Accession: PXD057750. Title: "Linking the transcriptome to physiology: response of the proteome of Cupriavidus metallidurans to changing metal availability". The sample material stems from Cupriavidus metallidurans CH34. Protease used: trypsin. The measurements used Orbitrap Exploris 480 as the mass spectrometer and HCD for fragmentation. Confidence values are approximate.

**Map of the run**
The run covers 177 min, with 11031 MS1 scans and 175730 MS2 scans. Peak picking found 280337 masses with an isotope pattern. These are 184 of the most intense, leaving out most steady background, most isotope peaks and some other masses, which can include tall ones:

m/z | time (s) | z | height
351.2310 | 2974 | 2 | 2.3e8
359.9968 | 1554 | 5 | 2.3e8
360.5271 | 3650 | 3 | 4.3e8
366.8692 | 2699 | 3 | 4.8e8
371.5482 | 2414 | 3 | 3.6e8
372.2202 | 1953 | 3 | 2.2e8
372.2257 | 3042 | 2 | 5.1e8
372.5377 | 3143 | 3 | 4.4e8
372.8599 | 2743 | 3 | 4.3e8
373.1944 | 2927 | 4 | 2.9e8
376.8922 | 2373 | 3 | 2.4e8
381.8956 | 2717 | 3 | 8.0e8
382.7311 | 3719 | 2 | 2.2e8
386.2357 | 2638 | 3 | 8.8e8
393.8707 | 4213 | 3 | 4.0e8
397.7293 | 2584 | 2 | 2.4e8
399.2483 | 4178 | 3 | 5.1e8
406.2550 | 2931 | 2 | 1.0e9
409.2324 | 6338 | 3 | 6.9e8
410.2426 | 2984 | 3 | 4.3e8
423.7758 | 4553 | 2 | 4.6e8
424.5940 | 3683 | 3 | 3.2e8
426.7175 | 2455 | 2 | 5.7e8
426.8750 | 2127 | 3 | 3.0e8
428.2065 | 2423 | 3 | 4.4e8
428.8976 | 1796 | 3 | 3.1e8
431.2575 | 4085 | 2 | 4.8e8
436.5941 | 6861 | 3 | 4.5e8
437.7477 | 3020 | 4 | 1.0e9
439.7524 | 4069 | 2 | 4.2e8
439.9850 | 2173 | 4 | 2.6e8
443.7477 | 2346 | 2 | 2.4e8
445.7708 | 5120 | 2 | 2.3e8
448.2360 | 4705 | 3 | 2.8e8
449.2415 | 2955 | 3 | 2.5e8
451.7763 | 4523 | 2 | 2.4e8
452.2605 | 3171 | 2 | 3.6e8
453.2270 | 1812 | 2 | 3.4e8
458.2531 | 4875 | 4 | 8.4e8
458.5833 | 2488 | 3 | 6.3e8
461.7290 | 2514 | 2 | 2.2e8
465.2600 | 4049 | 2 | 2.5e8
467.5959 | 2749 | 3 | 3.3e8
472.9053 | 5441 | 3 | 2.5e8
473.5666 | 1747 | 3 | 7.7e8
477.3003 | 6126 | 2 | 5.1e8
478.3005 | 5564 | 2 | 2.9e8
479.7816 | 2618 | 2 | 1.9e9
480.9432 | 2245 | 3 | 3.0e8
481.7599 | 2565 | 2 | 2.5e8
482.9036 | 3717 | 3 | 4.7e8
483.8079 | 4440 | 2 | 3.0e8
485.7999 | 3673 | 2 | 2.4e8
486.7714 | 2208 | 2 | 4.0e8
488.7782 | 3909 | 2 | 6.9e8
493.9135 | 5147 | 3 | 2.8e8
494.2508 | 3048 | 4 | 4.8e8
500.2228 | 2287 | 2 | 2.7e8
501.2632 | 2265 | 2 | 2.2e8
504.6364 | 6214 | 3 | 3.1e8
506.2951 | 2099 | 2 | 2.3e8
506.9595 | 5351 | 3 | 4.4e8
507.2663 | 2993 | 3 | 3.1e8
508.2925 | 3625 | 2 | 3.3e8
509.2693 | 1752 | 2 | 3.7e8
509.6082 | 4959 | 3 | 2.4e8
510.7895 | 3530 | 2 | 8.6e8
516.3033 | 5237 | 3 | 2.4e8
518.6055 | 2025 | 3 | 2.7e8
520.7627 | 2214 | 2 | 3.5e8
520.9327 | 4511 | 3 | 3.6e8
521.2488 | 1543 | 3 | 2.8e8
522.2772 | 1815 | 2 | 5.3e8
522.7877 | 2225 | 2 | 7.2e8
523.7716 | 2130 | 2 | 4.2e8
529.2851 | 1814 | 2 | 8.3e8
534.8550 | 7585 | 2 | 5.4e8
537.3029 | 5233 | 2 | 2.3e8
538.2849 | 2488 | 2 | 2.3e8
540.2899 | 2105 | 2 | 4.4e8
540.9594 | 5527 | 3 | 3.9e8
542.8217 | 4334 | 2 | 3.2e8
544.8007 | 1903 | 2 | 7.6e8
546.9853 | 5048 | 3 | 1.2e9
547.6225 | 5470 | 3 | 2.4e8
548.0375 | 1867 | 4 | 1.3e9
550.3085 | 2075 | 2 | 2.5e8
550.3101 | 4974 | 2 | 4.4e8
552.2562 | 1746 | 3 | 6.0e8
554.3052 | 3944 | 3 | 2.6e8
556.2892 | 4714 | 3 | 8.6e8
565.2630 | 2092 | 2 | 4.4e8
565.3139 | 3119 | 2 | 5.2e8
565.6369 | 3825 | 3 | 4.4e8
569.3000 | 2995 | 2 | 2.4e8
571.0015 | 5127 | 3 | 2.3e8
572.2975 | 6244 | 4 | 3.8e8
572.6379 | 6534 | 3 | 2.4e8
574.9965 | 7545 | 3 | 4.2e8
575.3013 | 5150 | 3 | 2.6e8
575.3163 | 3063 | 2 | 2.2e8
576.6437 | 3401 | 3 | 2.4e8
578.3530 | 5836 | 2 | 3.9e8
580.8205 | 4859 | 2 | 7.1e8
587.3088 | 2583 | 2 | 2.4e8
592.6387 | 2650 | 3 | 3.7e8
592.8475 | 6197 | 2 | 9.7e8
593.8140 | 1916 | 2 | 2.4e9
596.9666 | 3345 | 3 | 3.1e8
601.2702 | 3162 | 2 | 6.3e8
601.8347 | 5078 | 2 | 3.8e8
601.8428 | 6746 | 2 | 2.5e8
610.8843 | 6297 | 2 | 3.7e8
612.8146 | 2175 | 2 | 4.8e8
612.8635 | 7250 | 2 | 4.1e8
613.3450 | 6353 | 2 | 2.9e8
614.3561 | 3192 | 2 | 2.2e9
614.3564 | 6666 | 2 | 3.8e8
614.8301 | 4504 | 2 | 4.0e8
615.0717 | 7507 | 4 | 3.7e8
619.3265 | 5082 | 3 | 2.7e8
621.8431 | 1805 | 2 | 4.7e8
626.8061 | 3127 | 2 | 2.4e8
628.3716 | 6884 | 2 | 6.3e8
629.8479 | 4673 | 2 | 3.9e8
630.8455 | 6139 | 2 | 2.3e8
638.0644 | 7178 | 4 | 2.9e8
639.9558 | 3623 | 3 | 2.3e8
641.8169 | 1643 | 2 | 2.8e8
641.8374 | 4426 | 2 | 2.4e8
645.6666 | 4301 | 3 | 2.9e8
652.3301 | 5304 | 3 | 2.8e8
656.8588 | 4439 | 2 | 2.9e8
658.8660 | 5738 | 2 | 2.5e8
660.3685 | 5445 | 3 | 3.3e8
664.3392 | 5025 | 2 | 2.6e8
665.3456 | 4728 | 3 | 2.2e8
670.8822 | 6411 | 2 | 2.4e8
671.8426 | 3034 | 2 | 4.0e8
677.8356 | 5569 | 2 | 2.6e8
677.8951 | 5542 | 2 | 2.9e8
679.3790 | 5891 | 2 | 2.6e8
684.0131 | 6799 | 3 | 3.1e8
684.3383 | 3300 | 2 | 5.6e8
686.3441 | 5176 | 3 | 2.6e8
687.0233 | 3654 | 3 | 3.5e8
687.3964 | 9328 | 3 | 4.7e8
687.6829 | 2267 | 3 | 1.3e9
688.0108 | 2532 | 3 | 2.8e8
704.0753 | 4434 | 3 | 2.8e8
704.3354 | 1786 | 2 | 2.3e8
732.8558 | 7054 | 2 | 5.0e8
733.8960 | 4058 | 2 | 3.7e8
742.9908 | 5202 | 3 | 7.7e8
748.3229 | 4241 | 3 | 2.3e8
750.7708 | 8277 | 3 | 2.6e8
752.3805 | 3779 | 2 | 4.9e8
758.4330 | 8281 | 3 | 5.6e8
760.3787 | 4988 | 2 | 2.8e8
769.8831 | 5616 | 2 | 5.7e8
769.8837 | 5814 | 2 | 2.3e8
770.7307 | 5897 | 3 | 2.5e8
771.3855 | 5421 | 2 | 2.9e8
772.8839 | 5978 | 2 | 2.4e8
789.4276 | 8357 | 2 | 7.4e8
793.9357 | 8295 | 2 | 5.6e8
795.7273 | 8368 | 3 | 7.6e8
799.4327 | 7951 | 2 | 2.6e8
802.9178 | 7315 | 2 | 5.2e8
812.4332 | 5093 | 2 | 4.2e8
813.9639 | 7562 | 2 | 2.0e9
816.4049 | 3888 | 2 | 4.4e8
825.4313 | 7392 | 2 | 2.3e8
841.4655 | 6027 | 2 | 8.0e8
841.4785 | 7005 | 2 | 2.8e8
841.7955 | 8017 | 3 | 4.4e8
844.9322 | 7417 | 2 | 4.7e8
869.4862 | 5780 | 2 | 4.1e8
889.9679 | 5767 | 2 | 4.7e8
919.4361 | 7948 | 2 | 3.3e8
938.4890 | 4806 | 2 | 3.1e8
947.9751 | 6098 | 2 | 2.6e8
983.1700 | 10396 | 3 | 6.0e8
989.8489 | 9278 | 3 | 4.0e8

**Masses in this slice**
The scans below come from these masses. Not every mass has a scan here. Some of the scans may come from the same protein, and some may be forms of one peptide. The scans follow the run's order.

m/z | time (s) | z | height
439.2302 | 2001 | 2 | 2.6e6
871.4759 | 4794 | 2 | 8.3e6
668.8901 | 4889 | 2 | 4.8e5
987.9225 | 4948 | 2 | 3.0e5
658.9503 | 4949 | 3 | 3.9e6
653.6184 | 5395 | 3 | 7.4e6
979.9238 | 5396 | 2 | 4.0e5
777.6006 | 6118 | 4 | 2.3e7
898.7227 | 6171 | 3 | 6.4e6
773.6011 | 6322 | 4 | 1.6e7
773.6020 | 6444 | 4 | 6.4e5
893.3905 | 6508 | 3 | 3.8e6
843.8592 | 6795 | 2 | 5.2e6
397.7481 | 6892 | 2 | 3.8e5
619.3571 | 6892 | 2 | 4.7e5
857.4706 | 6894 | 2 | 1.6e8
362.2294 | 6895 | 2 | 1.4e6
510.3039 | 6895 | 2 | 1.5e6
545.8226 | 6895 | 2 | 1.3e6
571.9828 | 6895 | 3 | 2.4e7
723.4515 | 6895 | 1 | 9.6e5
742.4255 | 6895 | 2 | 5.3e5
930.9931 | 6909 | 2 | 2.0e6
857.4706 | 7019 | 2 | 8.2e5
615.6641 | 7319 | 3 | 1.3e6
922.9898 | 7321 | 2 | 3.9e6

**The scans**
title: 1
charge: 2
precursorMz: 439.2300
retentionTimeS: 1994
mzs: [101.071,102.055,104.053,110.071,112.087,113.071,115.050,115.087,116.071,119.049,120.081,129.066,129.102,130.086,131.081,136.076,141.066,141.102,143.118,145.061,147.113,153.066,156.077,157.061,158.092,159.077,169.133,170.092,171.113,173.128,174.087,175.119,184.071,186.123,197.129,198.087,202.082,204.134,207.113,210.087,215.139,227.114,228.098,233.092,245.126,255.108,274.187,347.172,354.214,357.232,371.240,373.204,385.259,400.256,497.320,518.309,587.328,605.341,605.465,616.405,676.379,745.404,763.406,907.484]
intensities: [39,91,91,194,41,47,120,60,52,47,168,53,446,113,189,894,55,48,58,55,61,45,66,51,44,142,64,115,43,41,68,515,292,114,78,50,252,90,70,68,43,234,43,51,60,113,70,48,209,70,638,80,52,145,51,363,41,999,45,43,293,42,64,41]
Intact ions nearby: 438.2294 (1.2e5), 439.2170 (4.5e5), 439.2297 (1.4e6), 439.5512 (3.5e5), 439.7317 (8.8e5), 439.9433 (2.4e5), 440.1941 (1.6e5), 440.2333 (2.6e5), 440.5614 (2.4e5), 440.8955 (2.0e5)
Match: GGSASFPVR
P(correct): 0.99
Matched peaks: immonium R-NH3 at 112.087, b2 at 115.050, immonium F at 120.081, SA-CO internal at 131.081, SA-H2O internal at 141.066, GS internal at 145.061, y1-NH3 at 158.092, SA internal at 159.077, PV-CO internal at 169.133, a3 at 174.087, y1 at 175.119, b3-H2O at 184.071, PV internal at 197.129, b3 at 202.082, FP internal at 245.126, b4-H2O at 255.108, y2 at 274.187, y3-NH3 at 354.214, y3 at 371.240, y7-H2O(2+) at 373.204, y4 at 518.309, y5-H2O at 587.328, y5 at 605.341, y6 at 676.379, y7-H2O at 745.404, y7 at 763.406

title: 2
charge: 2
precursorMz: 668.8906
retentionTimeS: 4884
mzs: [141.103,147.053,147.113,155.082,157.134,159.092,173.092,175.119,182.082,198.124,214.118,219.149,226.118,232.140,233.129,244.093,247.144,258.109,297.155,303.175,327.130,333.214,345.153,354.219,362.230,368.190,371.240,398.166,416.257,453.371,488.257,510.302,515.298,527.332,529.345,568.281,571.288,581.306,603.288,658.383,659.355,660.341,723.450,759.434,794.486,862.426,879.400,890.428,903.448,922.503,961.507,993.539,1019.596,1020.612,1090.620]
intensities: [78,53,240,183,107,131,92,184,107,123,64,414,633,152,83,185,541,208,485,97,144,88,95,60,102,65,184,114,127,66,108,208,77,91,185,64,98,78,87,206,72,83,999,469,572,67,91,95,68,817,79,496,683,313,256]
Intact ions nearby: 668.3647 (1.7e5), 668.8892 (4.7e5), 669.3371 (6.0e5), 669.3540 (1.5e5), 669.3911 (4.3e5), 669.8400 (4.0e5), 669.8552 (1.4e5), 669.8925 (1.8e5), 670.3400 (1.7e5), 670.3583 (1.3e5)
Match: VFAPQAPVGVPVR
P(correct): 0.99
Matched peaks: y1 at 175.119, a2 at 219.149, b2 at 247.144, APQ internal at 297.155, y7(2+) at 362.230, APQA internal at 368.190, y3 at 371.240, y10(2+) at 510.302, y5 at 527.332, y7 at 723.450, y8 at 794.486, y10 at 1019.596

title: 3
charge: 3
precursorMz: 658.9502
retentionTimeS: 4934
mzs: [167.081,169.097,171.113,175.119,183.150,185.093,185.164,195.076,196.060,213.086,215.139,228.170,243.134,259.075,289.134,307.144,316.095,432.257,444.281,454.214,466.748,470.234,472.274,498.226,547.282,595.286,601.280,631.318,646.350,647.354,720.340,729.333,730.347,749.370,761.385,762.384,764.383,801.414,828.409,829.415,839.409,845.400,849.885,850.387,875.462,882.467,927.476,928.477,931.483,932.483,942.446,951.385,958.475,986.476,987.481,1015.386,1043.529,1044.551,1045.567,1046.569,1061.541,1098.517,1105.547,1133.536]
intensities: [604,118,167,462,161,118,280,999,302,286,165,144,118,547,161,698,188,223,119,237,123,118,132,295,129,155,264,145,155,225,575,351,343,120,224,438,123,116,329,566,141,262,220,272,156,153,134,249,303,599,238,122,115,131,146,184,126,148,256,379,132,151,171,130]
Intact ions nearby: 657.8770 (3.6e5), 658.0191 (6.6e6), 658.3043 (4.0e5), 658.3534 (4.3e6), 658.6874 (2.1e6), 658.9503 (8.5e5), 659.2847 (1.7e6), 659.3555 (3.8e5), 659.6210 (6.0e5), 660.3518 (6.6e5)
Match: EM(ox)GSDPDREPPFFFC(cam)K
P(correct): 0.90
Matched peaks: b2-CH4SO at 213.086, b2-H2O at 259.075, y2-H2O at 289.134, y2 at 307.144, b3-H2O at 316.095, y3 at 454.214, PDRE internal at 498.226, PDREP internal at 595.286, y4 at 601.280, y11(2+) at 720.340, y6 at 845.400, y14(2+) at 849.885, y14(2+) M+1 at 850.387, y7 at 942.446, b9-H2O at 1015.386

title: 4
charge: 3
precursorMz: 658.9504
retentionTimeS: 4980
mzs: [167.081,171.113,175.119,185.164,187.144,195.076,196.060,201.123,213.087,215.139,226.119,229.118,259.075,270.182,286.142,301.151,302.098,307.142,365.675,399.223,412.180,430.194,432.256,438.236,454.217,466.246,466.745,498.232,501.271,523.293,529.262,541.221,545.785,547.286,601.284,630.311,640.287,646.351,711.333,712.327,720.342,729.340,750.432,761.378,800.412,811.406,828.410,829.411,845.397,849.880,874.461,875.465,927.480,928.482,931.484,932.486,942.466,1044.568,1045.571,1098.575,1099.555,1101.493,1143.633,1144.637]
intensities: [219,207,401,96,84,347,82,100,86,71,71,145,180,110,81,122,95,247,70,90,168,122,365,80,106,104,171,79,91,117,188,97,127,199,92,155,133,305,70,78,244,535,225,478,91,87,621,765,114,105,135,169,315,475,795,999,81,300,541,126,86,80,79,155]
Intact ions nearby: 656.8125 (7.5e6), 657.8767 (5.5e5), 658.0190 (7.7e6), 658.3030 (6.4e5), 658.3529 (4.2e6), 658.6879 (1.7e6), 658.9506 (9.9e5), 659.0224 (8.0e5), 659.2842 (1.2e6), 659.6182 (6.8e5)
The same precursor as scan 3. The peaks in common include scan 3's y2, y3, y4, y6, y7, y11(2+) and y14(2+).
Match: EM(ox)GSDPDREPPFFFC(cam)K
P(correct): 0.85
Other contenders: other, probability 0.15
Matched peaks: b2-CH4SO at 213.087, b2-H2O at 259.075, y2 at 307.142, y3 at 454.217, y4 at 601.284, y11-H2O(2+) at 711.333, y11(2+) at 720.342, y6 at 845.397, y14(2+) at 849.880, y7 at 942.466

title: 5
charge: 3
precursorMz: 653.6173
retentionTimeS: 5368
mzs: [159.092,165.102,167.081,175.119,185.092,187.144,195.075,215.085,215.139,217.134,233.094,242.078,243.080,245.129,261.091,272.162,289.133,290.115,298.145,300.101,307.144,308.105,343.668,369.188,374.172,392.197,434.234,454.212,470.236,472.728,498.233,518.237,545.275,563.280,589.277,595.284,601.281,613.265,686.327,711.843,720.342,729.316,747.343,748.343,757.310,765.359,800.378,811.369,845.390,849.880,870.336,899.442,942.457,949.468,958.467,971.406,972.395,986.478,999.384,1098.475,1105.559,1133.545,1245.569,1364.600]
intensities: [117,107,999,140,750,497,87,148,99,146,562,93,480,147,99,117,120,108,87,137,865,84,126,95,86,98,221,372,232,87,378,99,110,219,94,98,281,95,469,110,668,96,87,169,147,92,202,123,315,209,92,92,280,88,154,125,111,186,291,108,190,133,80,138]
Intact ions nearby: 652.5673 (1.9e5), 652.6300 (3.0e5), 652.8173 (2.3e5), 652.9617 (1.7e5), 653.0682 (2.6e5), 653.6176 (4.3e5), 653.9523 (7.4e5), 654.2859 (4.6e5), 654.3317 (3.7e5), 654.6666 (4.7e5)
Compared with scan 3, the neutral mass is about 16.00 Da lighter. Shared peaks include scan 3's y2, y3, y4, y6, y7, y11(2+) and y14(2+).
Match: EMGSDPDREPPFFFC(cam)K
P(correct): 0.99
Matched peaks: a2 at 233.094, b2-H2O at 243.080, b2 at 261.091, y2-H2O at 289.133, a3 at 290.115, b3-H2O at 300.101, y2 at 307.144, PDR internal at 369.188, PFF internal at 392.197, y3 at 454.212, PDRE internal at 498.233, PDREP internal at 595.284, y4 at 601.281, y11(2+) at 720.342, y5 at 748.343, y6 at 845.390, y14(2+) at 849.880, b8-H2O at 870.336, y7 at 942.457, b9-H2O at 999.384

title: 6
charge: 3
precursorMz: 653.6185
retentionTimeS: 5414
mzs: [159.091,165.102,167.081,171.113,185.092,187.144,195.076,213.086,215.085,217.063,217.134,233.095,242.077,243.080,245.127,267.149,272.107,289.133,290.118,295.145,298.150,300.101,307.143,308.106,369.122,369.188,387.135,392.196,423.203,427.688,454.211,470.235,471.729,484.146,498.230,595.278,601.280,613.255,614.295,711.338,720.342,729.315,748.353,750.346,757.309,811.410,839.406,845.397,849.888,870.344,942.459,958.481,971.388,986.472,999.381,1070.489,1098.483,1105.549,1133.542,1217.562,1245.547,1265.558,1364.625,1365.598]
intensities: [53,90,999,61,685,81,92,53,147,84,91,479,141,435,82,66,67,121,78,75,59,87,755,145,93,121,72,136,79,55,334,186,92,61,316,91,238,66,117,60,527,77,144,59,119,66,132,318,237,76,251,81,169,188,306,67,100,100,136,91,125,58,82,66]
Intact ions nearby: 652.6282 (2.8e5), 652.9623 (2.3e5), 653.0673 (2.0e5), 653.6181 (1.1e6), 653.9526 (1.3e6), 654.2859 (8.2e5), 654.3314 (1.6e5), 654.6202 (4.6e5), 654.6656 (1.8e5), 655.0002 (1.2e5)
The same precursor as scan 5. Shared peaks include that scan's y2, y3, y4, y5, y6, y7, y11(2+) and y14(2+).
Match: EMGSDPDREPPFFFC(cam)K
P(correct): 0.99
Matched peaks: DP-CO internal at 185.092, DP internal at 213.086, PF-CO internal at 217.134, a2 at 233.095, b2-H2O at 243.080, PF internal at 245.127, FF-CO internal at 267.149, y2-H2O at 289.133, a3 at 290.118, FF internal at 295.145, b3-H2O at 300.101, y2 at 307.143, FC(cam) internal at 308.106, PDR internal at 369.188, b4-H2O at 387.135, PFF internal at 392.196, y6(2+) at 423.203, y3 at 454.211, y7(2+) at 471.729, PDRE internal at 498.230, y4 at 601.280, y9(2+) at 614.295, y11-H2O(2+) at 711.338, y11(2+) at 720.342, y5 at 748.353, y6 at 845.397, y14(2+) at 849.888, b8-H2O at 870.344, y7 at 942.459, b9-H2O at 999.381

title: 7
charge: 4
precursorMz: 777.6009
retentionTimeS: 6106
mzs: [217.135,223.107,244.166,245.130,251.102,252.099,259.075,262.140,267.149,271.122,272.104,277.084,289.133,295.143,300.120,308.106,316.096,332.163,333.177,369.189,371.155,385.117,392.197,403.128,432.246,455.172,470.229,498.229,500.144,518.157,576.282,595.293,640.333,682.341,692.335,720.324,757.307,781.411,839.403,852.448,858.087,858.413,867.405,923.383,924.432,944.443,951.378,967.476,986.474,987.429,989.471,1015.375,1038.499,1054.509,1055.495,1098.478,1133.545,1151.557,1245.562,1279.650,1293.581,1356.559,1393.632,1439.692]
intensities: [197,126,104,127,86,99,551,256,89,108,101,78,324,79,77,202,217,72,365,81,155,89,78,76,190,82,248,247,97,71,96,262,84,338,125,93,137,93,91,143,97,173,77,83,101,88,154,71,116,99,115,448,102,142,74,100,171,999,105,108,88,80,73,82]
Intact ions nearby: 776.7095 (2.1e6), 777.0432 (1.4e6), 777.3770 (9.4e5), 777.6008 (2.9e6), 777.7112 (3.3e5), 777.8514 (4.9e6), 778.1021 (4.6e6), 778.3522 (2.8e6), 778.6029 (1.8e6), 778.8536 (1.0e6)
Match: EM(ox)GSDPDREPPFFFC(cam)KPSDAVSYVADK
P(correct): 0.99
Matched peaks: PF-CO internal at 217.135, SY-CO internal at 223.107, PF internal at 245.130, SY internal at 251.102, b2-H2O at 259.075, y2 at 262.140, FF-CO internal at 267.149, b2 at 277.084, C(cam)K internal at 289.133, FF internal at 295.143, SDP internal at 300.120, FC(cam) internal at 308.106, b3-H2O at 316.096, y3 at 333.177, PDR internal at 369.189, PSDA internal at 371.155, PFF internal at 392.197, b4-H2O at 403.128, y4 at 432.246, FFC(cam) internal at 455.172, PDRE internal at 498.229, b5-H2O at 518.157, y11(2+) at 576.282, y12(2+) at 640.333, y6 at 682.341, y18(3+) at 692.335, y7 at 781.411, y8 at 852.448, y22(3+) at 858.087, y15-H2O(2+) at 858.413, y15(2+) at 867.405, y25(3+) at 944.443, y9 at 967.476, y17(2+) at 989.471, b9-H2O at 1015.375, y10 at 1054.509, y11-H2O at 1133.545, y11 at 1151.557, y12 at 1279.650, b12-H2O at 1356.559, y13 at 1439.692

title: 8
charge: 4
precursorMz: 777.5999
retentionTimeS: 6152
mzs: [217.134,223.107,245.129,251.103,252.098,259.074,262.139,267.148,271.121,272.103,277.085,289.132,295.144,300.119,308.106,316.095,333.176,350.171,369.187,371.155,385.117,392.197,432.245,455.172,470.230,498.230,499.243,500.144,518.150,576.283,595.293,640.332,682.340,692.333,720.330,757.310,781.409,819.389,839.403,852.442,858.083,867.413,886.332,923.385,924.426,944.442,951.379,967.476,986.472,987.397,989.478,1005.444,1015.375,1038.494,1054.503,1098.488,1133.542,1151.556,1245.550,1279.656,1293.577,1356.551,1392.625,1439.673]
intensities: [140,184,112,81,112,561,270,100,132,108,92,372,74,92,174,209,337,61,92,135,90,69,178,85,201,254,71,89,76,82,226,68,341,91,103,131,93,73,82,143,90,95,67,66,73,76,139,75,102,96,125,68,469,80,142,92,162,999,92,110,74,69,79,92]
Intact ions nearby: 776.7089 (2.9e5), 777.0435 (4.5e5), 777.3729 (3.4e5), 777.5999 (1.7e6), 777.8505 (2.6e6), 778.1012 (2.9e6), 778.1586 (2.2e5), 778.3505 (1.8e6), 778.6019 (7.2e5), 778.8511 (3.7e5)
Same precursor as scan 7. The peaks in common include that scan's y12, y12(2+), y13, y15(2+), y17(2+), y18(3+), y22(3+) and y25(3+).
Match: EM(ox)GSDPDREPPFFFC(cam)KPSDAVSYVADK
P(correct): 0.99
Matched peaks: PF-CO internal at 217.134, SY-CO internal at 223.107, PF internal at 245.129, SY internal at 251.103, b2-H2O at 259.074, y2 at 262.139, FF-CO internal at 267.148, b2 at 277.085, C(cam)K internal at 289.132, FF internal at 295.144, SDP internal at 300.119, FC(cam) internal at 308.106, b3-H2O at 316.095, y3 at 333.176, VSY internal at 350.171, PDR internal at 369.187, PSDA internal at 371.155, PFF internal at 392.197, y4 at 432.245, FFC(cam) internal at 455.172, PDRE internal at 498.230, b5-H2O at 518.150, y11(2+) at 576.283, y12(2+) at 640.332, y6 at 682.340, y18(3+) at 692.333, y7 at 781.409, y8 at 852.442, y22(3+) at 858.083, y15(2+) at 867.413, b8-H2O at 886.332, y25(3+) at 944.442, y9 at 967.476, y17(2+) at 989.478, b9-H2O at 1015.375, y10 at 1054.503, y11-H2O at 1133.542, y11 at 1151.556, y12 at 1279.656, b12-H2O at 1356.551, y13 at 1439.673

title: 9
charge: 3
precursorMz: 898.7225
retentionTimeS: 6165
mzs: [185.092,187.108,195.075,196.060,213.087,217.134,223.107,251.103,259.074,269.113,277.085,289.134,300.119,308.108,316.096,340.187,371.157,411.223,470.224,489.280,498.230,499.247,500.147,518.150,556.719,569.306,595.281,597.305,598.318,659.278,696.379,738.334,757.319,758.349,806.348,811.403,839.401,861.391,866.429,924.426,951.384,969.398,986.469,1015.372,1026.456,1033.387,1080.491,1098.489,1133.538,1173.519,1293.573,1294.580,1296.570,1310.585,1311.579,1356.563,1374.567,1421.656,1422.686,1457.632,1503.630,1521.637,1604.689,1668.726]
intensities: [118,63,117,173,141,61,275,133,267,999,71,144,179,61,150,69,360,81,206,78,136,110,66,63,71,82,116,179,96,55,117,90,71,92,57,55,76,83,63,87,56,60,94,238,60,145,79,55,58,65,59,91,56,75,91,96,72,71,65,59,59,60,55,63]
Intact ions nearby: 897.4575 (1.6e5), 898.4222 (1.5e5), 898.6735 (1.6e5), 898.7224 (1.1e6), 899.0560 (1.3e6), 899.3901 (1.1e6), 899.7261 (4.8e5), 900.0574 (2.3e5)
Compared with scan 8, the neutral mass is about 413.22 Da lighter. Recurring here: that scan's b2. Shifted by that mass: scan 8's y6 to 269.113 (y2 here), y11 to 738.334 (y7 here), y12 to 866.429 (y8 here), y13 to 1026.456 (y9 here).
Match: EM(ox)GSDPDREPPFFFC(cam)KPSDAVSY
P(correct): 0.90
Matched peaks: b2-CH4SO at 213.087, y2-H2O at 251.103, b2-H2O at 259.074, y2 at 269.113, b2 at 277.085, SDP internal at 300.119, b3-H2O at 316.096, PSDA internal at 371.157, PSDAV internal at 470.224, PDRE internal at 498.230, b5-H2O at 518.150, b10-H2O(2+) at 556.719, PDREP internal at 595.281, y7 at 738.334, y8 at 866.429, b9-CH4SO at 969.398, b9-H2O at 1015.372, y9 at 1026.456, b9 at 1033.387, y10 at 1173.519, b12-H2O at 1356.563, b12 at 1374.567, b13-CH4SO at 1457.632, b13-H2O at 1503.630, b13 at 1521.637, b14 at 1668.726

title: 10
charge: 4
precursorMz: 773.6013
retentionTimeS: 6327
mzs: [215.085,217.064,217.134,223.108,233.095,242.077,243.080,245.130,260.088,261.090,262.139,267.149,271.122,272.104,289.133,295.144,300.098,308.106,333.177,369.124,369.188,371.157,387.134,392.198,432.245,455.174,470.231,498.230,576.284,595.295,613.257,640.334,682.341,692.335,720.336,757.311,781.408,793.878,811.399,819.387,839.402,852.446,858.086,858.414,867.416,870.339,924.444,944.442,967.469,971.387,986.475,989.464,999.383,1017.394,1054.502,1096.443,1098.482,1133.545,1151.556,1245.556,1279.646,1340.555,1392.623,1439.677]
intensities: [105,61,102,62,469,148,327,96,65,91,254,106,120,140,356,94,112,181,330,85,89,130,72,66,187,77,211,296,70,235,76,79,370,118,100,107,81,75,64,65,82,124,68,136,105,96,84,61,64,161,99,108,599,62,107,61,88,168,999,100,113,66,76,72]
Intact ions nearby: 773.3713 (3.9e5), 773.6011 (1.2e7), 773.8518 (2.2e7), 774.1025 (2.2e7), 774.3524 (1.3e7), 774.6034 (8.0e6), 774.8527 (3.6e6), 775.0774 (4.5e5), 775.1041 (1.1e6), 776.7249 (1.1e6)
Against scan 8, the neutral mass is about 15.99 Da lighter. Shared peaks include that scan's y12, y12(2+), y13, y15(2+), y17(2+), y18(3+), y22(3+) and y25(3+). Moved by the same mass: that scan's b2 to 261.090.
Match: EMGSDPDREPPFFFC(cam)KPSDAVSYVADK
P(correct): 0.99
Matched peaks: PF-CO internal at 217.134, a2 at 233.095, GSD-H2O internal at 242.077, b2-H2O at 243.080, PF internal at 245.130, GSD internal at 260.088, b2 at 261.090, y2 at 262.139, FF-CO internal at 267.149, C(cam)K internal at 289.133, FF internal at 295.144, b3-H2O at 300.098, FC(cam) internal at 308.106, y3 at 333.177, PDR internal at 369.188, PSDA internal at 371.157, b4-H2O at 387.134, PFF internal at 392.198, y4 at 432.245, FFC(cam) internal at 455.174, PDRE internal at 498.230, y11(2+) at 576.284, y12(2+) at 640.334, y6 at 682.341, y18(3+) at 692.335, y13(2+) at 720.336, y7 at 781.408, y14(2+) at 793.878, y8 at 852.446, y22(3+) at 858.086, y15-H2O(2+) at 858.414, y15(2+) at 867.416, b8-H2O at 870.339, y25(3+) at 944.442, y9 at 967.469, y17(2+) at 989.464, b9-H2O at 999.383, b9 at 1017.394, y10 at 1054.502, b10-H2O at 1096.443, y11-H2O at 1133.545, y11 at 1151.556, y12 at 1279.646, b12-H2O at 1340.555, y13 at 1439.677

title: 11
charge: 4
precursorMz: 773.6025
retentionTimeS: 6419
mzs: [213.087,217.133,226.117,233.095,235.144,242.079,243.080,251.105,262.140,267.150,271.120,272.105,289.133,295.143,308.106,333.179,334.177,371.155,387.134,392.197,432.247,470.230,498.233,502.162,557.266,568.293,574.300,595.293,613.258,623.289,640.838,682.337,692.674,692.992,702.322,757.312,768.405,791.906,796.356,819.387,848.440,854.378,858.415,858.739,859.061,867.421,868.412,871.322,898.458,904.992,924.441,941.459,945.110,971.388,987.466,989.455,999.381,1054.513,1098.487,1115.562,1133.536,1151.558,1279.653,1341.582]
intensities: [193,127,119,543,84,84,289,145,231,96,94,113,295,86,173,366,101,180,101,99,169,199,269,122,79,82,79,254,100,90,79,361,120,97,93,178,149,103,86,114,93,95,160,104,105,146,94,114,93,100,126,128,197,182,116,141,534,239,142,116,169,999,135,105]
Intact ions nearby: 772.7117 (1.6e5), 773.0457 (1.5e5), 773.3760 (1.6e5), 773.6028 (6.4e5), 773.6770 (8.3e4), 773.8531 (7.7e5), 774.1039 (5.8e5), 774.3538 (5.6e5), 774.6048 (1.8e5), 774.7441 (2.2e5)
Same precursor as scan 10, but 2 min later. The peaks in common include that scan's y3, y4, y6, y10, y11, y12, y15(2+) and y17(2+).
Match: EMGSDPDREPPFFFC(cam)KPSDAVSYVADK
P(correct): 0.90
Matched peaks: DP internal at 213.087, a2 at 233.095, b2-H2O at 243.080, SY internal at 251.105, y2 at 262.140, FF-CO internal at 267.150, C(cam)K internal at 289.133, FF internal at 295.143, FC(cam) internal at 308.106, y3 at 333.179, YVA internal at 334.177, PSDA internal at 371.155, b4-H2O at 387.134, PFF internal at 392.197, y4 at 432.247, PDRE internal at 498.233, b5-H2O at 502.162, y6 at 682.337, y15-H2O(2+) at 858.415, y15(2+) at 867.421, b8-NH3 at 871.322, y17(2+) at 989.455, b9-H2O at 999.381, y10 at 1054.513, y11-H2O at 1133.536, y11 at 1151.558, y12 at 1279.653

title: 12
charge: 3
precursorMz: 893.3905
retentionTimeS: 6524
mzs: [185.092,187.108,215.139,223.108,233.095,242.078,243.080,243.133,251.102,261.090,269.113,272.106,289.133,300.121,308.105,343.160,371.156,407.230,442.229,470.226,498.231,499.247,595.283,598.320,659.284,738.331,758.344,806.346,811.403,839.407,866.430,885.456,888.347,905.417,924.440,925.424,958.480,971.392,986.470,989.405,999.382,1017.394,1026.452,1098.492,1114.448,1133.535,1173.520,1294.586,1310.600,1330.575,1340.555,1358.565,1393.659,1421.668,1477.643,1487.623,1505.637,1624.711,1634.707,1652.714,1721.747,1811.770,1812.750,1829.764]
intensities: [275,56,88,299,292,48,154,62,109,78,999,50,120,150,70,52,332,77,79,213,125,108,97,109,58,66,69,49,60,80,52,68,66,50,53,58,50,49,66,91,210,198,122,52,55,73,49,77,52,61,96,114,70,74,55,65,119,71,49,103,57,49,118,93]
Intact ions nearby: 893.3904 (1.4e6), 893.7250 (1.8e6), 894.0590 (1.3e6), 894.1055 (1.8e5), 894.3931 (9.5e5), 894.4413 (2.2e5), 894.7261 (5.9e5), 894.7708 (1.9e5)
Relative to scan 9, the neutral mass is about 16.00 Da lighter. Shared peaks include that scan's y2, y7, y8, y9 and y10. Shifted by that mass: scan 9's b2 to 261.090, b9 to 1017.394, b12 to 1358.565, b13 to 1505.637, b14 to 1652.714.
Match: EMGSDPDREPPFFFC(cam)KPSDAVSY
P(correct): 0.90
Matched peaks: PS internal at 185.092, VS internal at 187.108, a2 at 233.095, b2-H2O at 243.080, y2-H2O at 251.102, b2 at 261.090, y2 at 269.113, C(cam)K internal at 289.133, SDP internal at 300.121, FC(cam) internal at 308.105, PSDA internal at 371.156, PSDAV internal at 470.226, PDRE internal at 498.231, PDREP internal at 595.283, y7 at 738.331, y8 at 866.430, b8 at 888.347, a9 at 989.405, b9-H2O at 999.382, b9 at 1017.394, y9 at 1026.452, b10 at 1114.448, y10 at 1173.520, a12 at 1330.575, b12-H2O at 1340.555, b12 at 1358.565, a13 at 1477.643, b13-H2O at 1487.623, b13 at 1505.637, a14 at 1624.711, b14-H2O at 1634.707, b14 at 1652.714, b15 at 1812.750

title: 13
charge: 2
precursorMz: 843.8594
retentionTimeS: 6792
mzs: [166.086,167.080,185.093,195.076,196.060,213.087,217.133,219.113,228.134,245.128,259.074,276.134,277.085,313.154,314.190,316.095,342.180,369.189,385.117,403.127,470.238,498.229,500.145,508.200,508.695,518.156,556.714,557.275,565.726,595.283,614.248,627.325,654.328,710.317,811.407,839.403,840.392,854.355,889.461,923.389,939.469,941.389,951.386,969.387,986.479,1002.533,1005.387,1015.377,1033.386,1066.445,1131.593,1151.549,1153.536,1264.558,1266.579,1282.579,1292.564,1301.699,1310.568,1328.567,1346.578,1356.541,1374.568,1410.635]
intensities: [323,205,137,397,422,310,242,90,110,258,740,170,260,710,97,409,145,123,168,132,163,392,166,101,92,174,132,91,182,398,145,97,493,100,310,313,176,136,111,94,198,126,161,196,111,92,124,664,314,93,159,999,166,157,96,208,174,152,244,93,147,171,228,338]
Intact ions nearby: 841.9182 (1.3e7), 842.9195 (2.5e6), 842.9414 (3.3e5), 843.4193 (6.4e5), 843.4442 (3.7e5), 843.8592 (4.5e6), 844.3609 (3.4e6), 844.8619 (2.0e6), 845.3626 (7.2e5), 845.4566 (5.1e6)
Against scan 3, the neutral mass is about 288.12 Da lighter. Shifted by that mass: that scan's y3 to 166.086 (y1 here), y4 to 313.154 (y2 here), y6 to 557.275 (y4 here), y7 to 654.328 (y5 here).
Match: EM(ox)GSDPDREPPFFF
P(correct): 0.99
Matched peaks: y1 at 166.086, b2-CH4SO at 213.087, PF-CO internal at 217.133, PF internal at 245.128, b2-H2O at 259.074, b2 at 277.085, y2 at 313.154, b3-H2O at 316.095, PPF internal at 342.180, PDR internal at 369.189, b4-H2O at 403.127, y7(2+) at 470.238, PDRE internal at 498.229, b5-H2O at 518.156, b10-H2O(2+) at 556.714, y4 at 557.275, b10(2+) at 565.726, PDREP internal at 595.283, b11(2+) at 614.248, y5 at 654.328, y7 at 939.469, b9-CH4SO at 969.387, a9 at 1005.387, b9-H2O at 1015.377, b9 at 1033.386, b10-CH4SO at 1066.445, y9 at 1151.549, y10 at 1266.579, b12-CH4SO at 1310.568, b12-H2O at 1356.541, b12 at 1374.568, y12 at 1410.635

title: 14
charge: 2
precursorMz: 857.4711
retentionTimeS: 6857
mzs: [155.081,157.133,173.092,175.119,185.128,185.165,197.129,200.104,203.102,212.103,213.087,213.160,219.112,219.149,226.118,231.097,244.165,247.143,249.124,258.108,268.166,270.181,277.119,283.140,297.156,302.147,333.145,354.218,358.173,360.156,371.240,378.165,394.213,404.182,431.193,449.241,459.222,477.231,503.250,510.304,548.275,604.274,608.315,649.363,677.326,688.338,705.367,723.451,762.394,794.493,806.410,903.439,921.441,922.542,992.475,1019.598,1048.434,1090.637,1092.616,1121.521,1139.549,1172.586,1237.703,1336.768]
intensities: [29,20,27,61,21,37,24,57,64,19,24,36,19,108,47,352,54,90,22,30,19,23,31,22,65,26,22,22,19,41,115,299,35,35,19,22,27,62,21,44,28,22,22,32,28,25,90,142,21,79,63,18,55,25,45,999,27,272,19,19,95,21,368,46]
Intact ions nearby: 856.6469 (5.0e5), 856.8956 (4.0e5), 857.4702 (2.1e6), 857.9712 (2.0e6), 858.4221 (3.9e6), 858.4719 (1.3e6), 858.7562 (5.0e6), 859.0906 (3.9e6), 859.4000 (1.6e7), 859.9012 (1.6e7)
Compared with scan 2, the neutral mass is about 377.16 Da heavier. The peaks in common include scan 2's y1, y3, y7, y8, y10 and y10(2+).
Match: TEFVFAPQAPVGVPVR
P(correct): 0.99
Matched peaks: y1 at 175.119, PV internal at 197.129, QA internal at 200.104, a2 at 203.102, b2-H2O at 213.087, FA internal at 219.112, FV-CO internal at 219.149, PQ internal at 226.118, b2 at 231.097, FV internal at 247.143, EF-CO internal at 249.124, APV internal at 268.166, EF internal at 277.119, APQ internal at 297.156, b3-H2O at 360.156, y3 at 371.240, b3 at 378.165, FVF internal at 394.213, a4 at 449.241, b4-H2O at 459.222, b4 at 477.231, y10(2+) at 510.304, b6-H2O at 677.326, y7 at 723.451, y8 at 794.493, y9 at 922.542, y10 at 1019.598, y11 at 1090.637, y12 at 1237.703, y13 at 1336.768

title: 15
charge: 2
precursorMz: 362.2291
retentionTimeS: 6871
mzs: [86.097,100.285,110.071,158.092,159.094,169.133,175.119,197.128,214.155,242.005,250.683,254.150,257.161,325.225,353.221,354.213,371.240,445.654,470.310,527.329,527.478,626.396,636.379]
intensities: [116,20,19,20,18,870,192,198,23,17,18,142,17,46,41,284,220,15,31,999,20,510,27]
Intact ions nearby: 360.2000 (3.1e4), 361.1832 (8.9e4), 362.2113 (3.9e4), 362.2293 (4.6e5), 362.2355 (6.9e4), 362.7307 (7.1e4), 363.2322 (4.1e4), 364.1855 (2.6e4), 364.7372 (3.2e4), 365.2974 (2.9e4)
Relative to scan 2, this peptide measures about 613.32 Da lighter. Shared peaks include that scan's y1, y3 and y5.
Match: PVGVPVR
P(correct): 0.99
Matched peaks: y1-NH3 at 158.092, a2 at 169.133, y1 at 175.119, b2 at 197.128, b3 at 254.150, y2-NH3 at 257.161, a4 at 325.225, b4 at 353.221, y3-NH3 at 354.213, y3 at 371.240, y4 at 470.310, y5 at 527.329, y6 at 626.396

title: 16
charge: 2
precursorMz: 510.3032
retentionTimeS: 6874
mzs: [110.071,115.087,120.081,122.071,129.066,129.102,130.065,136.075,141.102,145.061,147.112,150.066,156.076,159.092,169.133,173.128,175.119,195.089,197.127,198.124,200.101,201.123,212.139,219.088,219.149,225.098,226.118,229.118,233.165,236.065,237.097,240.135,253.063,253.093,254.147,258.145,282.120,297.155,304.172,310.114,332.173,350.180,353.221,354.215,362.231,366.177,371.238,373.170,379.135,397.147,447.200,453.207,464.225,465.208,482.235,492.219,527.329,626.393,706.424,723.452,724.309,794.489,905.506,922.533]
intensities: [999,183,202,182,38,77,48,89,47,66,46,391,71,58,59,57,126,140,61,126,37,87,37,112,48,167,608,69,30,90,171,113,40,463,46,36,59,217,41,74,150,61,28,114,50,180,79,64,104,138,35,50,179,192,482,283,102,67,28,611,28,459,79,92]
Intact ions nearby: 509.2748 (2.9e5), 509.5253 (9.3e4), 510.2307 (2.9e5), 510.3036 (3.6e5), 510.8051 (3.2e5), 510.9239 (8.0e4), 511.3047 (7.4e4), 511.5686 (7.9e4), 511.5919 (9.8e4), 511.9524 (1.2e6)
Compared with scan 15, this peptide measures about 296.15 Da heavier. The two peak together, so the shorter may have broken off the longer in the ion source. The peaks in common include scan 15's y1, y3, y5 and y6.
Match: PQAPVGVPVR
P(correct): 0.99
Matched peaks: y1 at 175.119, a2 at 198.124, b2 at 226.118, b3 at 297.155, PVGV internal at 353.221, y3-NH3 at 354.215, y7(2+) at 362.231, y3 at 371.238, y5 at 527.329, y6 at 626.393, y7-NH3 at 706.424, y7 at 723.452, y8 at 794.489

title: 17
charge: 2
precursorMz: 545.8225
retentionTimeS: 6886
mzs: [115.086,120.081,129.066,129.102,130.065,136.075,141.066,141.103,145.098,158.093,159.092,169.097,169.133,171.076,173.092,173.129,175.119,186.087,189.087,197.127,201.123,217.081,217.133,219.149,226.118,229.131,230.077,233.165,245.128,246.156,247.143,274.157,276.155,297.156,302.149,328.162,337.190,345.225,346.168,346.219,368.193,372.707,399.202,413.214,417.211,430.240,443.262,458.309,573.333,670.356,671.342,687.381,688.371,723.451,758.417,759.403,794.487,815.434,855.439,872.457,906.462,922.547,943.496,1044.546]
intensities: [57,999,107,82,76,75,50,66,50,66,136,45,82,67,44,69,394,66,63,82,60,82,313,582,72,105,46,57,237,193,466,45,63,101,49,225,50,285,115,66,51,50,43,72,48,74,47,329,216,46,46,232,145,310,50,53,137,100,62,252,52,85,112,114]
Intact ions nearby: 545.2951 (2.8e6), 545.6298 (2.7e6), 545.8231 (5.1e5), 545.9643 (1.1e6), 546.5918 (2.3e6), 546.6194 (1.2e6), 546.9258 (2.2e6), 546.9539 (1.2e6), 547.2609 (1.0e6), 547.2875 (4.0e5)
Relative to scan 16, this peptide measures about 71.04 Da heavier. The two peak together, so the shorter may have broken off the longer in the ion source. Recurring here: that scan's y1, y7 and y8. Shifted by that mass: that scan's b2 to 297.156 (b3 here), b3 to 368.193 (b4 here).
Match: APQAPVGVPVR
P(correct): 0.60
Other contenders: other, probability 0.40
Matched peaks: a2 at 141.103, y1-NH3 at 158.093, b2 at 169.097, y1 at 175.119, b3 at 297.156, b4 at 368.193, y7 at 723.451, y8 at 794.487, y9 at 922.547

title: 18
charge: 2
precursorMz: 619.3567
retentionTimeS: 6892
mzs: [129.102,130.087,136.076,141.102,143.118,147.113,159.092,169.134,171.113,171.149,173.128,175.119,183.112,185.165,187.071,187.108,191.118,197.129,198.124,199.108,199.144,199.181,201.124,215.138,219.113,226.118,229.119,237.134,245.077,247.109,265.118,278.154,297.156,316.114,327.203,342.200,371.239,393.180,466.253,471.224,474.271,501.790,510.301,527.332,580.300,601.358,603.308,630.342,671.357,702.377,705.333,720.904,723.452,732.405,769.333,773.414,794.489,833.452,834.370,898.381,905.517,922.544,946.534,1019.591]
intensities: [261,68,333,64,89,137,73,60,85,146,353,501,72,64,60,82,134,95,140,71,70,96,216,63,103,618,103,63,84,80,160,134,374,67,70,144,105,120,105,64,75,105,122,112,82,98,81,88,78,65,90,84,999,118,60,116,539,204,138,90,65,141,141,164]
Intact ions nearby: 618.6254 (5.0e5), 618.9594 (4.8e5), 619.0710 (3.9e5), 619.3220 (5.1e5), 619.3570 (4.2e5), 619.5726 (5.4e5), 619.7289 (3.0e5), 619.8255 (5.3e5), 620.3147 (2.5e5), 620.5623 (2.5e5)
Relative to scan 2, the neutral mass is about 99.07 Da lighter. Shared peaks include that scan's y1, y3, y5, y7, y8, y10 and y10(2+).
Match: FAPQAPVGVPVR
P(correct): 0.99
Matched peaks: y1 at 175.119, a2 at 191.118, b2 at 219.113, APQ internal at 297.156, y3 at 371.239, y10-NH3(2+) at 501.790, y10(2+) at 510.301, y5 at 527.332, y7 at 723.452, y8 at 794.489, y9-NH3 at 905.517, y9 at 922.544, y10 at 1019.591

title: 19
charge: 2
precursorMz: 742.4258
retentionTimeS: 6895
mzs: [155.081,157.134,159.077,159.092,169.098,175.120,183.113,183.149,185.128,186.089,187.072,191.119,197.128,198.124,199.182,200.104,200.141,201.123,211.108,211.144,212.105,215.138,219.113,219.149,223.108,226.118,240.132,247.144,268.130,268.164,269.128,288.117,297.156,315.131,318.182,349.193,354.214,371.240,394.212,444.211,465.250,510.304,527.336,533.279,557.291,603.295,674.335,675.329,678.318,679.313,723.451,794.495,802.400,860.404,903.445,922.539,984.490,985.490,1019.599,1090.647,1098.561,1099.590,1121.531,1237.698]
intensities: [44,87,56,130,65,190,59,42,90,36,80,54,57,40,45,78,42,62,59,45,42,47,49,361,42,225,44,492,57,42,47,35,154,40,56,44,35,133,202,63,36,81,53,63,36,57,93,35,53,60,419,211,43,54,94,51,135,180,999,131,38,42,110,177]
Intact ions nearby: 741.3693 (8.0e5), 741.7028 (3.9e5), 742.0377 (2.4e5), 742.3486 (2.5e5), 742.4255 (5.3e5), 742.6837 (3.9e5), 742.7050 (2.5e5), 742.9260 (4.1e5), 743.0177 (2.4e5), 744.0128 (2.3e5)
Against scan 2, this peptide measures about 147.07 Da heavier. The peaks in common include scan 2's y1, y3, y5, y7, y8, y10 and y10(2+). Shifted by that mass: that scan's b2 to 394.212 (b3 here).
Match: FVFAPQAPVGVPVR
P(correct): 0.99
Matched peaks: AP internal at 169.098, y1 at 175.120, FA-CO internal at 191.119, PV internal at 197.128, PQ-CO internal at 198.124, QA internal at 200.104, FA internal at 219.113, a2 at 219.149, PQ internal at 226.118, b2 at 247.144, APV internal at 268.164, APQ internal at 297.156, VFA internal at 318.182, y3-NH3 at 354.214, y3 at 371.240, b3 at 394.212, b4 at 465.250, y10(2+) at 510.304, y5 at 527.336, y7 at 723.451, y8 at 794.495, y9 at 922.539, y10 at 1019.599, y11 at 1090.647, y12 at 1237.698

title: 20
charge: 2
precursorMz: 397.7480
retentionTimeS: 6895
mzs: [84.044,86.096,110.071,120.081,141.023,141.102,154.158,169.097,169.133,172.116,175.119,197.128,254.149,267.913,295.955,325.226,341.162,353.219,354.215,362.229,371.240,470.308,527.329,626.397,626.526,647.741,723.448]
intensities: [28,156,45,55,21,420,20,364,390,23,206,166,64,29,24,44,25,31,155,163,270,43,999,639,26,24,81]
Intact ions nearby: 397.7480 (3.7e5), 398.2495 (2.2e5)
Against scan 15, this peptide measures about 71.04 Da heavier. Recurring here: that scan's y1, y3, y4, y5 and y6.
Match: APVGVPVR
P(correct): 0.99
Matched peaks: a2 at 141.102, b2 at 169.097, PV-CO internal at 169.133, y1 at 175.119, PV internal at 197.128, PVG internal at 254.149, PVGV internal at 353.219, y3-NH3 at 354.215, y7(2+) at 362.229, y3 at 371.240, y4 at 470.308, y5 at 527.329, y6 at 626.397, y7 at 723.448

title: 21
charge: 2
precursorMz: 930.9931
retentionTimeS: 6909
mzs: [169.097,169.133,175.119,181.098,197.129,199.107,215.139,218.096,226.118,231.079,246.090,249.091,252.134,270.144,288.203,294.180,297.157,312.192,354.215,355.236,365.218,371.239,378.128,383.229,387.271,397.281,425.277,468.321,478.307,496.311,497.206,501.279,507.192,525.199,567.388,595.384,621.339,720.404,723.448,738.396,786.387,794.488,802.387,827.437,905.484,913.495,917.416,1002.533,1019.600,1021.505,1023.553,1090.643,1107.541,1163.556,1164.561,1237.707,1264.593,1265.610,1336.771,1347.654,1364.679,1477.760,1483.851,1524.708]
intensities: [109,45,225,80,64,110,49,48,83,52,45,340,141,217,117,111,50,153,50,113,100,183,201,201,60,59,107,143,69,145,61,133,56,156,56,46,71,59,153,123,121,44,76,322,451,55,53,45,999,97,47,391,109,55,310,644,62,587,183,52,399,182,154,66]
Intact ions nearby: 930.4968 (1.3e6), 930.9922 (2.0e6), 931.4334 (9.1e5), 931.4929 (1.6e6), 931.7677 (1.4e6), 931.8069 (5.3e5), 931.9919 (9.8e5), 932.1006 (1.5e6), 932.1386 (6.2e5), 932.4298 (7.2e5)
Relative to scan 14, the neutral mass is about 147.04 Da heavier. Recurring here: scan 14's y1, y3, y7, y8, y10, y11, y12 and y13. Moved by the same mass: that scan's b3 to 525.199 (b4 here).
Match: M(ox)TEFVFAPQAPVGVPVR
P(correct): 0.90
Matched peaks: y1 at 175.119, b2-H2O at 231.079, b2 at 249.091, APQ internal at 297.157, y3-NH3 at 354.215, y3 at 371.239, b3 at 378.128, a4 at 497.206, b4-H2O at 507.192, b4 at 525.199, y7 at 723.448, y8 at 794.488, y10 at 1019.600, y11 at 1090.643, y12 at 1237.707, y13 at 1336.771, y14 at 1483.851

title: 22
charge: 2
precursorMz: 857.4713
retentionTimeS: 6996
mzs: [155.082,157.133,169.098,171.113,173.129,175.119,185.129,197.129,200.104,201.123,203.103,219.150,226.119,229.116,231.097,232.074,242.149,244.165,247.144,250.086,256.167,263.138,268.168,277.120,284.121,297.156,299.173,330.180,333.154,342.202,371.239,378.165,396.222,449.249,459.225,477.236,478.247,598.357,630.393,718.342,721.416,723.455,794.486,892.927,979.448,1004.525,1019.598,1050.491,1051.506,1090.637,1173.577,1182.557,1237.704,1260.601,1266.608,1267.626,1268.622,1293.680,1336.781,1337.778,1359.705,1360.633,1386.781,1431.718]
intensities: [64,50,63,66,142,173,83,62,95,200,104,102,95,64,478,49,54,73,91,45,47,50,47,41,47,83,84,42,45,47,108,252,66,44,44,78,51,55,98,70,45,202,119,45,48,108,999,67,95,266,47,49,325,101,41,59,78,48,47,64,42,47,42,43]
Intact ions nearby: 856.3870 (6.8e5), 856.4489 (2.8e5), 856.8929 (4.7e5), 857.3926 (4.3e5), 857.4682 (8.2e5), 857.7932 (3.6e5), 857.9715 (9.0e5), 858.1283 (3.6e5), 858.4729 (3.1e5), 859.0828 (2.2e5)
The same precursor as scan 14, but 2 min later. Shared peaks include scan 14's y1, y3, y7, y8, y10, y11, y12 and y13.
Match: TEFVFAPQAPVGVPVR
P(correct): 0.99
Matched peaks: AP internal at 169.098, y1 at 175.119, PV internal at 197.129, QA internal at 200.104, a2 at 203.103, FV-CO internal at 219.150, PQ internal at 226.119, b2 at 231.097, FV internal at 247.144, VGV internal at 256.167, EF internal at 277.120, APQ internal at 297.156, y3 at 371.239, b3 at 378.165, QAPV internal at 396.222, b4-H2O at 459.225, b4 at 477.236, y7 at 723.455, y8 at 794.486, y10 at 1019.598, y11 at 1090.637, y12 at 1237.704, y13 at 1336.781, y13 M+1 at 1337.778

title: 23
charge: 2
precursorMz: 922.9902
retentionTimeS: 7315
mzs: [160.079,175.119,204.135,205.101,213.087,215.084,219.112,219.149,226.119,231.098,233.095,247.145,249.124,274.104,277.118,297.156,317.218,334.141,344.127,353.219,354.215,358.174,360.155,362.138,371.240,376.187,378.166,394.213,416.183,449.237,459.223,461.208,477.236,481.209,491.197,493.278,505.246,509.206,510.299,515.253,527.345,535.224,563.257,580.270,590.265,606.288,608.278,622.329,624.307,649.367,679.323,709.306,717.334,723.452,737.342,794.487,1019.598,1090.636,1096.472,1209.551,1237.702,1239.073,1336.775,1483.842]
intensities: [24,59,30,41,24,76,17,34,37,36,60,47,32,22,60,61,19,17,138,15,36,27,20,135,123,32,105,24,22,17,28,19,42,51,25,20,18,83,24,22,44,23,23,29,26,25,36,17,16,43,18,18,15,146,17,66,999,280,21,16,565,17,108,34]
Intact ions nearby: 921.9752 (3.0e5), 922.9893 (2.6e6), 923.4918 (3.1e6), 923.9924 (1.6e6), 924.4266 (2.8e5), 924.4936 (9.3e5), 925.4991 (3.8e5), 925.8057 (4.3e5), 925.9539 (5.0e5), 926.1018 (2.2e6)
Compared with scan 21, the neutral mass is about 16.01 Da lighter. Recurring here: scan 21's y3, y7, y8, y10, y11, y12, y13 and y14.
Match: MTEFVFAPQAPVGVPVR
P(correct): 0.99
Matched peaks: y1 at 175.119, a2 at 205.101, TE-H2O internal at 213.087, b2-H2O at 215.084, FA internal at 219.112, FV-CO internal at 219.149, PQ internal at 226.119, TE internal at 231.098, b2 at 233.095, FV internal at 247.145, EF-CO internal at 249.124, EF internal at 277.118, APQ internal at 297.156, a3 at 334.141, b3-H2O at 344.127, PVGV internal at 353.219, y3-NH3 at 354.215, EFV-H2O internal at 358.174, TEF-H2O internal at 360.155, b3 at 362.138, y3 at 371.240, EFV internal at 376.187, TEF internal at 378.166, FVF internal at 394.213, TEFV internal at 477.236, a4 at 481.209, b4-H2O at 491.197, PQAPV internal at 493.278, b4 at 509.206, y10(2+) at 510.299, b5-H2O at 590.265, b5 at 608.278, y7 at 723.452, y8 at 794.487, y10 at 1019.598, y11 at 1090.636, y12 at 1237.702, y13 at 1336.775, y14 at 1483.842

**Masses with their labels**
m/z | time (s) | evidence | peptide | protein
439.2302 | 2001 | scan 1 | GGSASFPVR | Probable 2-keto-4-pentenoate hydratase / 2-oxohepta-3-ene-1,7-dioic acid hydratase (Catechol pathway) oxidoreductase protein (Q1LRR1)
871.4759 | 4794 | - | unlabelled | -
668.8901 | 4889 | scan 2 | VFAPQAPVGVPVR | Probable 2-keto-4-pentenoate hydratase / 2-oxohepta-3-ene-1,7-dioic acid hydratase (Catechol pathway) oxidoreductase protein (Q1LRR1)
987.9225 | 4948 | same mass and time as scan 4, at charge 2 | EM(ox)GSDPDREPPFFFC(cam)K | Probable 2-keto-4-pentenoate hydratase / 2-oxohepta-3-ene-1,7-dioic acid hydratase (Catechol pathway) oxidoreductase protein (Q1LRR1)
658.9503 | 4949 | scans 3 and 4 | EM(ox)GSDPDREPPFFFC(cam)K | Probable 2-keto-4-pentenoate hydratase / 2-oxohepta-3-ene-1,7-dioic acid hydratase (Catechol pathway) oxidoreductase protein (Q1LRR1)
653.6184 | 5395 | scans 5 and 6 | EMGSDPDREPPFFFC(cam)K | Probable 2-keto-4-pentenoate hydratase / 2-oxohepta-3-ene-1,7-dioic acid hydratase (Catechol pathway) oxidoreductase protein (Q1LRR1)
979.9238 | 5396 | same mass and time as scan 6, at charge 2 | EMGSDPDREPPFFFC(cam)K | Probable 2-keto-4-pentenoate hydratase / 2-oxohepta-3-ene-1,7-dioic acid hydratase (Catechol pathway) oxidoreductase protein (Q1LRR1)
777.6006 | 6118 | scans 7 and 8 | EM(ox)GSDPDREPPFFFC(cam)KPSDAVSYVADK | Probable 2-keto-4-pentenoate hydratase / 2-oxohepta-3-ene-1,7-dioic acid hydratase (Catechol pathway) oxidoreductase protein (Q1LRR1)
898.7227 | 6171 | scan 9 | EM(ox)GSDPDREPPFFFC(cam)KPSDAVSY | Probable 2-keto-4-pentenoate hydratase / 2-oxohepta-3-ene-1,7-dioic acid hydratase (Catechol pathway) oxidoreductase protein (Q1LRR1)
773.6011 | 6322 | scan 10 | EMGSDPDREPPFFFC(cam)KPSDAVSYVADK | Probable 2-keto-4-pentenoate hydratase / 2-oxohepta-3-ene-1,7-dioic acid hydratase (Catechol pathway) oxidoreductase protein (Q1LRR1)
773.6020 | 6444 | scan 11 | EMGSDPDREPPFFFC(cam)KPSDAVSYVADK | Probable 2-keto-4-pentenoate hydratase / 2-oxohepta-3-ene-1,7-dioic acid hydratase (Catechol pathway) oxidoreductase protein (Q1LRR1)
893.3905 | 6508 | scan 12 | EMGSDPDREPPFFFC(cam)KPSDAVSY | Probable 2-keto-4-pentenoate hydratase / 2-oxohepta-3-ene-1,7-dioic acid hydratase (Catechol pathway) oxidoreductase protein (Q1LRR1)
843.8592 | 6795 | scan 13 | EM(ox)GSDPDREPPFFF | Probable 2-keto-4-pentenoate hydratase / 2-oxohepta-3-ene-1,7-dioic acid hydratase (Catechol pathway) oxidoreductase protein (Q1LRR1)
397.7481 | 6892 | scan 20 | APVGVPVR | Probable 2-keto-4-pentenoate hydratase / 2-oxohepta-3-ene-1,7-dioic acid hydratase (Catechol pathway) oxidoreductase protein (Q1LRR1)
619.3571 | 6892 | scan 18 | FAPQAPVGVPVR | Probable 2-keto-4-pentenoate hydratase / 2-oxohepta-3-ene-1,7-dioic acid hydratase (Catechol pathway) oxidoreductase protein (Q1LRR1)
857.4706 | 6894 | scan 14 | TEFVFAPQAPVGVPVR | Probable 2-keto-4-pentenoate hydratase / 2-oxohepta-3-ene-1,7-dioic acid hydratase (Catechol pathway) oxidoreductase protein (Q1LRR1)
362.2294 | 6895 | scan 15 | PVGVPVR | Probable 2-keto-4-pentenoate hydratase / 2-oxohepta-3-ene-1,7-dioic acid hydratase (Catechol pathway) oxidoreductase protein (Q1LRR1)
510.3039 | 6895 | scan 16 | PQAPVGVPVR | Probable 2-keto-4-pentenoate hydratase / 2-oxohepta-3-ene-1,7-dioic acid hydratase (Catechol pathway) oxidoreductase protein (Q1LRR1)
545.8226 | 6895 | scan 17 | APQAPVGVPVR (uncertain) | Probable 2-keto-4-pentenoate hydratase / 2-oxohepta-3-ene-1,7-dioic acid hydratase (Catechol pathway) oxidoreductase protein (Q1LRR1), if the peptide is right
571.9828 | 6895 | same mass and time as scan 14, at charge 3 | TEFVFAPQAPVGVPVR | Probable 2-keto-4-pentenoate hydratase / 2-oxohepta-3-ene-1,7-dioic acid hydratase (Catechol pathway) oxidoreductase protein (Q1LRR1)
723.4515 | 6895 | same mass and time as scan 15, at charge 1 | PVGVPVR | Probable 2-keto-4-pentenoate hydratase / 2-oxohepta-3-ene-1,7-dioic acid hydratase (Catechol pathway) oxidoreductase protein (Q1LRR1)
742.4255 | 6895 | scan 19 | FVFAPQAPVGVPVR | Probable 2-keto-4-pentenoate hydratase / 2-oxohepta-3-ene-1,7-dioic acid hydratase (Catechol pathway) oxidoreductase protein (Q1LRR1)
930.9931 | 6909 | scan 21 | M(ox)TEFVFAPQAPVGVPVR | Probable 2-keto-4-pentenoate hydratase / 2-oxohepta-3-ene-1,7-dioic acid hydratase (Catechol pathway) oxidoreductase protein (Q1LRR1)
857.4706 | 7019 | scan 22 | TEFVFAPQAPVGVPVR | Probable 2-keto-4-pentenoate hydratase / 2-oxohepta-3-ene-1,7-dioic acid hydratase (Catechol pathway) oxidoreductase protein (Q1LRR1)
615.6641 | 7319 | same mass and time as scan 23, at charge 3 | MTEFVFAPQAPVGVPVR | Probable 2-keto-4-pentenoate hydratase / 2-oxohepta-3-ene-1,7-dioic acid hydratase (Catechol pathway) oxidoreductase protein (Q1LRR1)
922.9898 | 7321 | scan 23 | MTEFVFAPQAPVGVPVR | Probable 2-keto-4-pentenoate hydratase / 2-oxohepta-3-ene-1,7-dioic acid hydratase (Catechol pathway) oxidoreductase protein (Q1LRR1)

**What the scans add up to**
- Scans 1, 2, 3, 4, 5, 6, 7, 8, 9, 10, 11, 12, 13, 14, 15, 16, 18, 19, 20, 21, 22 and 23: 13 peptides of Probable 2-keto-4-pentenoate hydratase / 2-oxohepta-3-ene-1,7-dioic acid hydratase (Catechol pathway) oxidoreductase protein (Rmet_0279, Q1LRR1). These scans cover residues 34-59 and 74-100 of its 266 residues. Scan 17 may belong here too.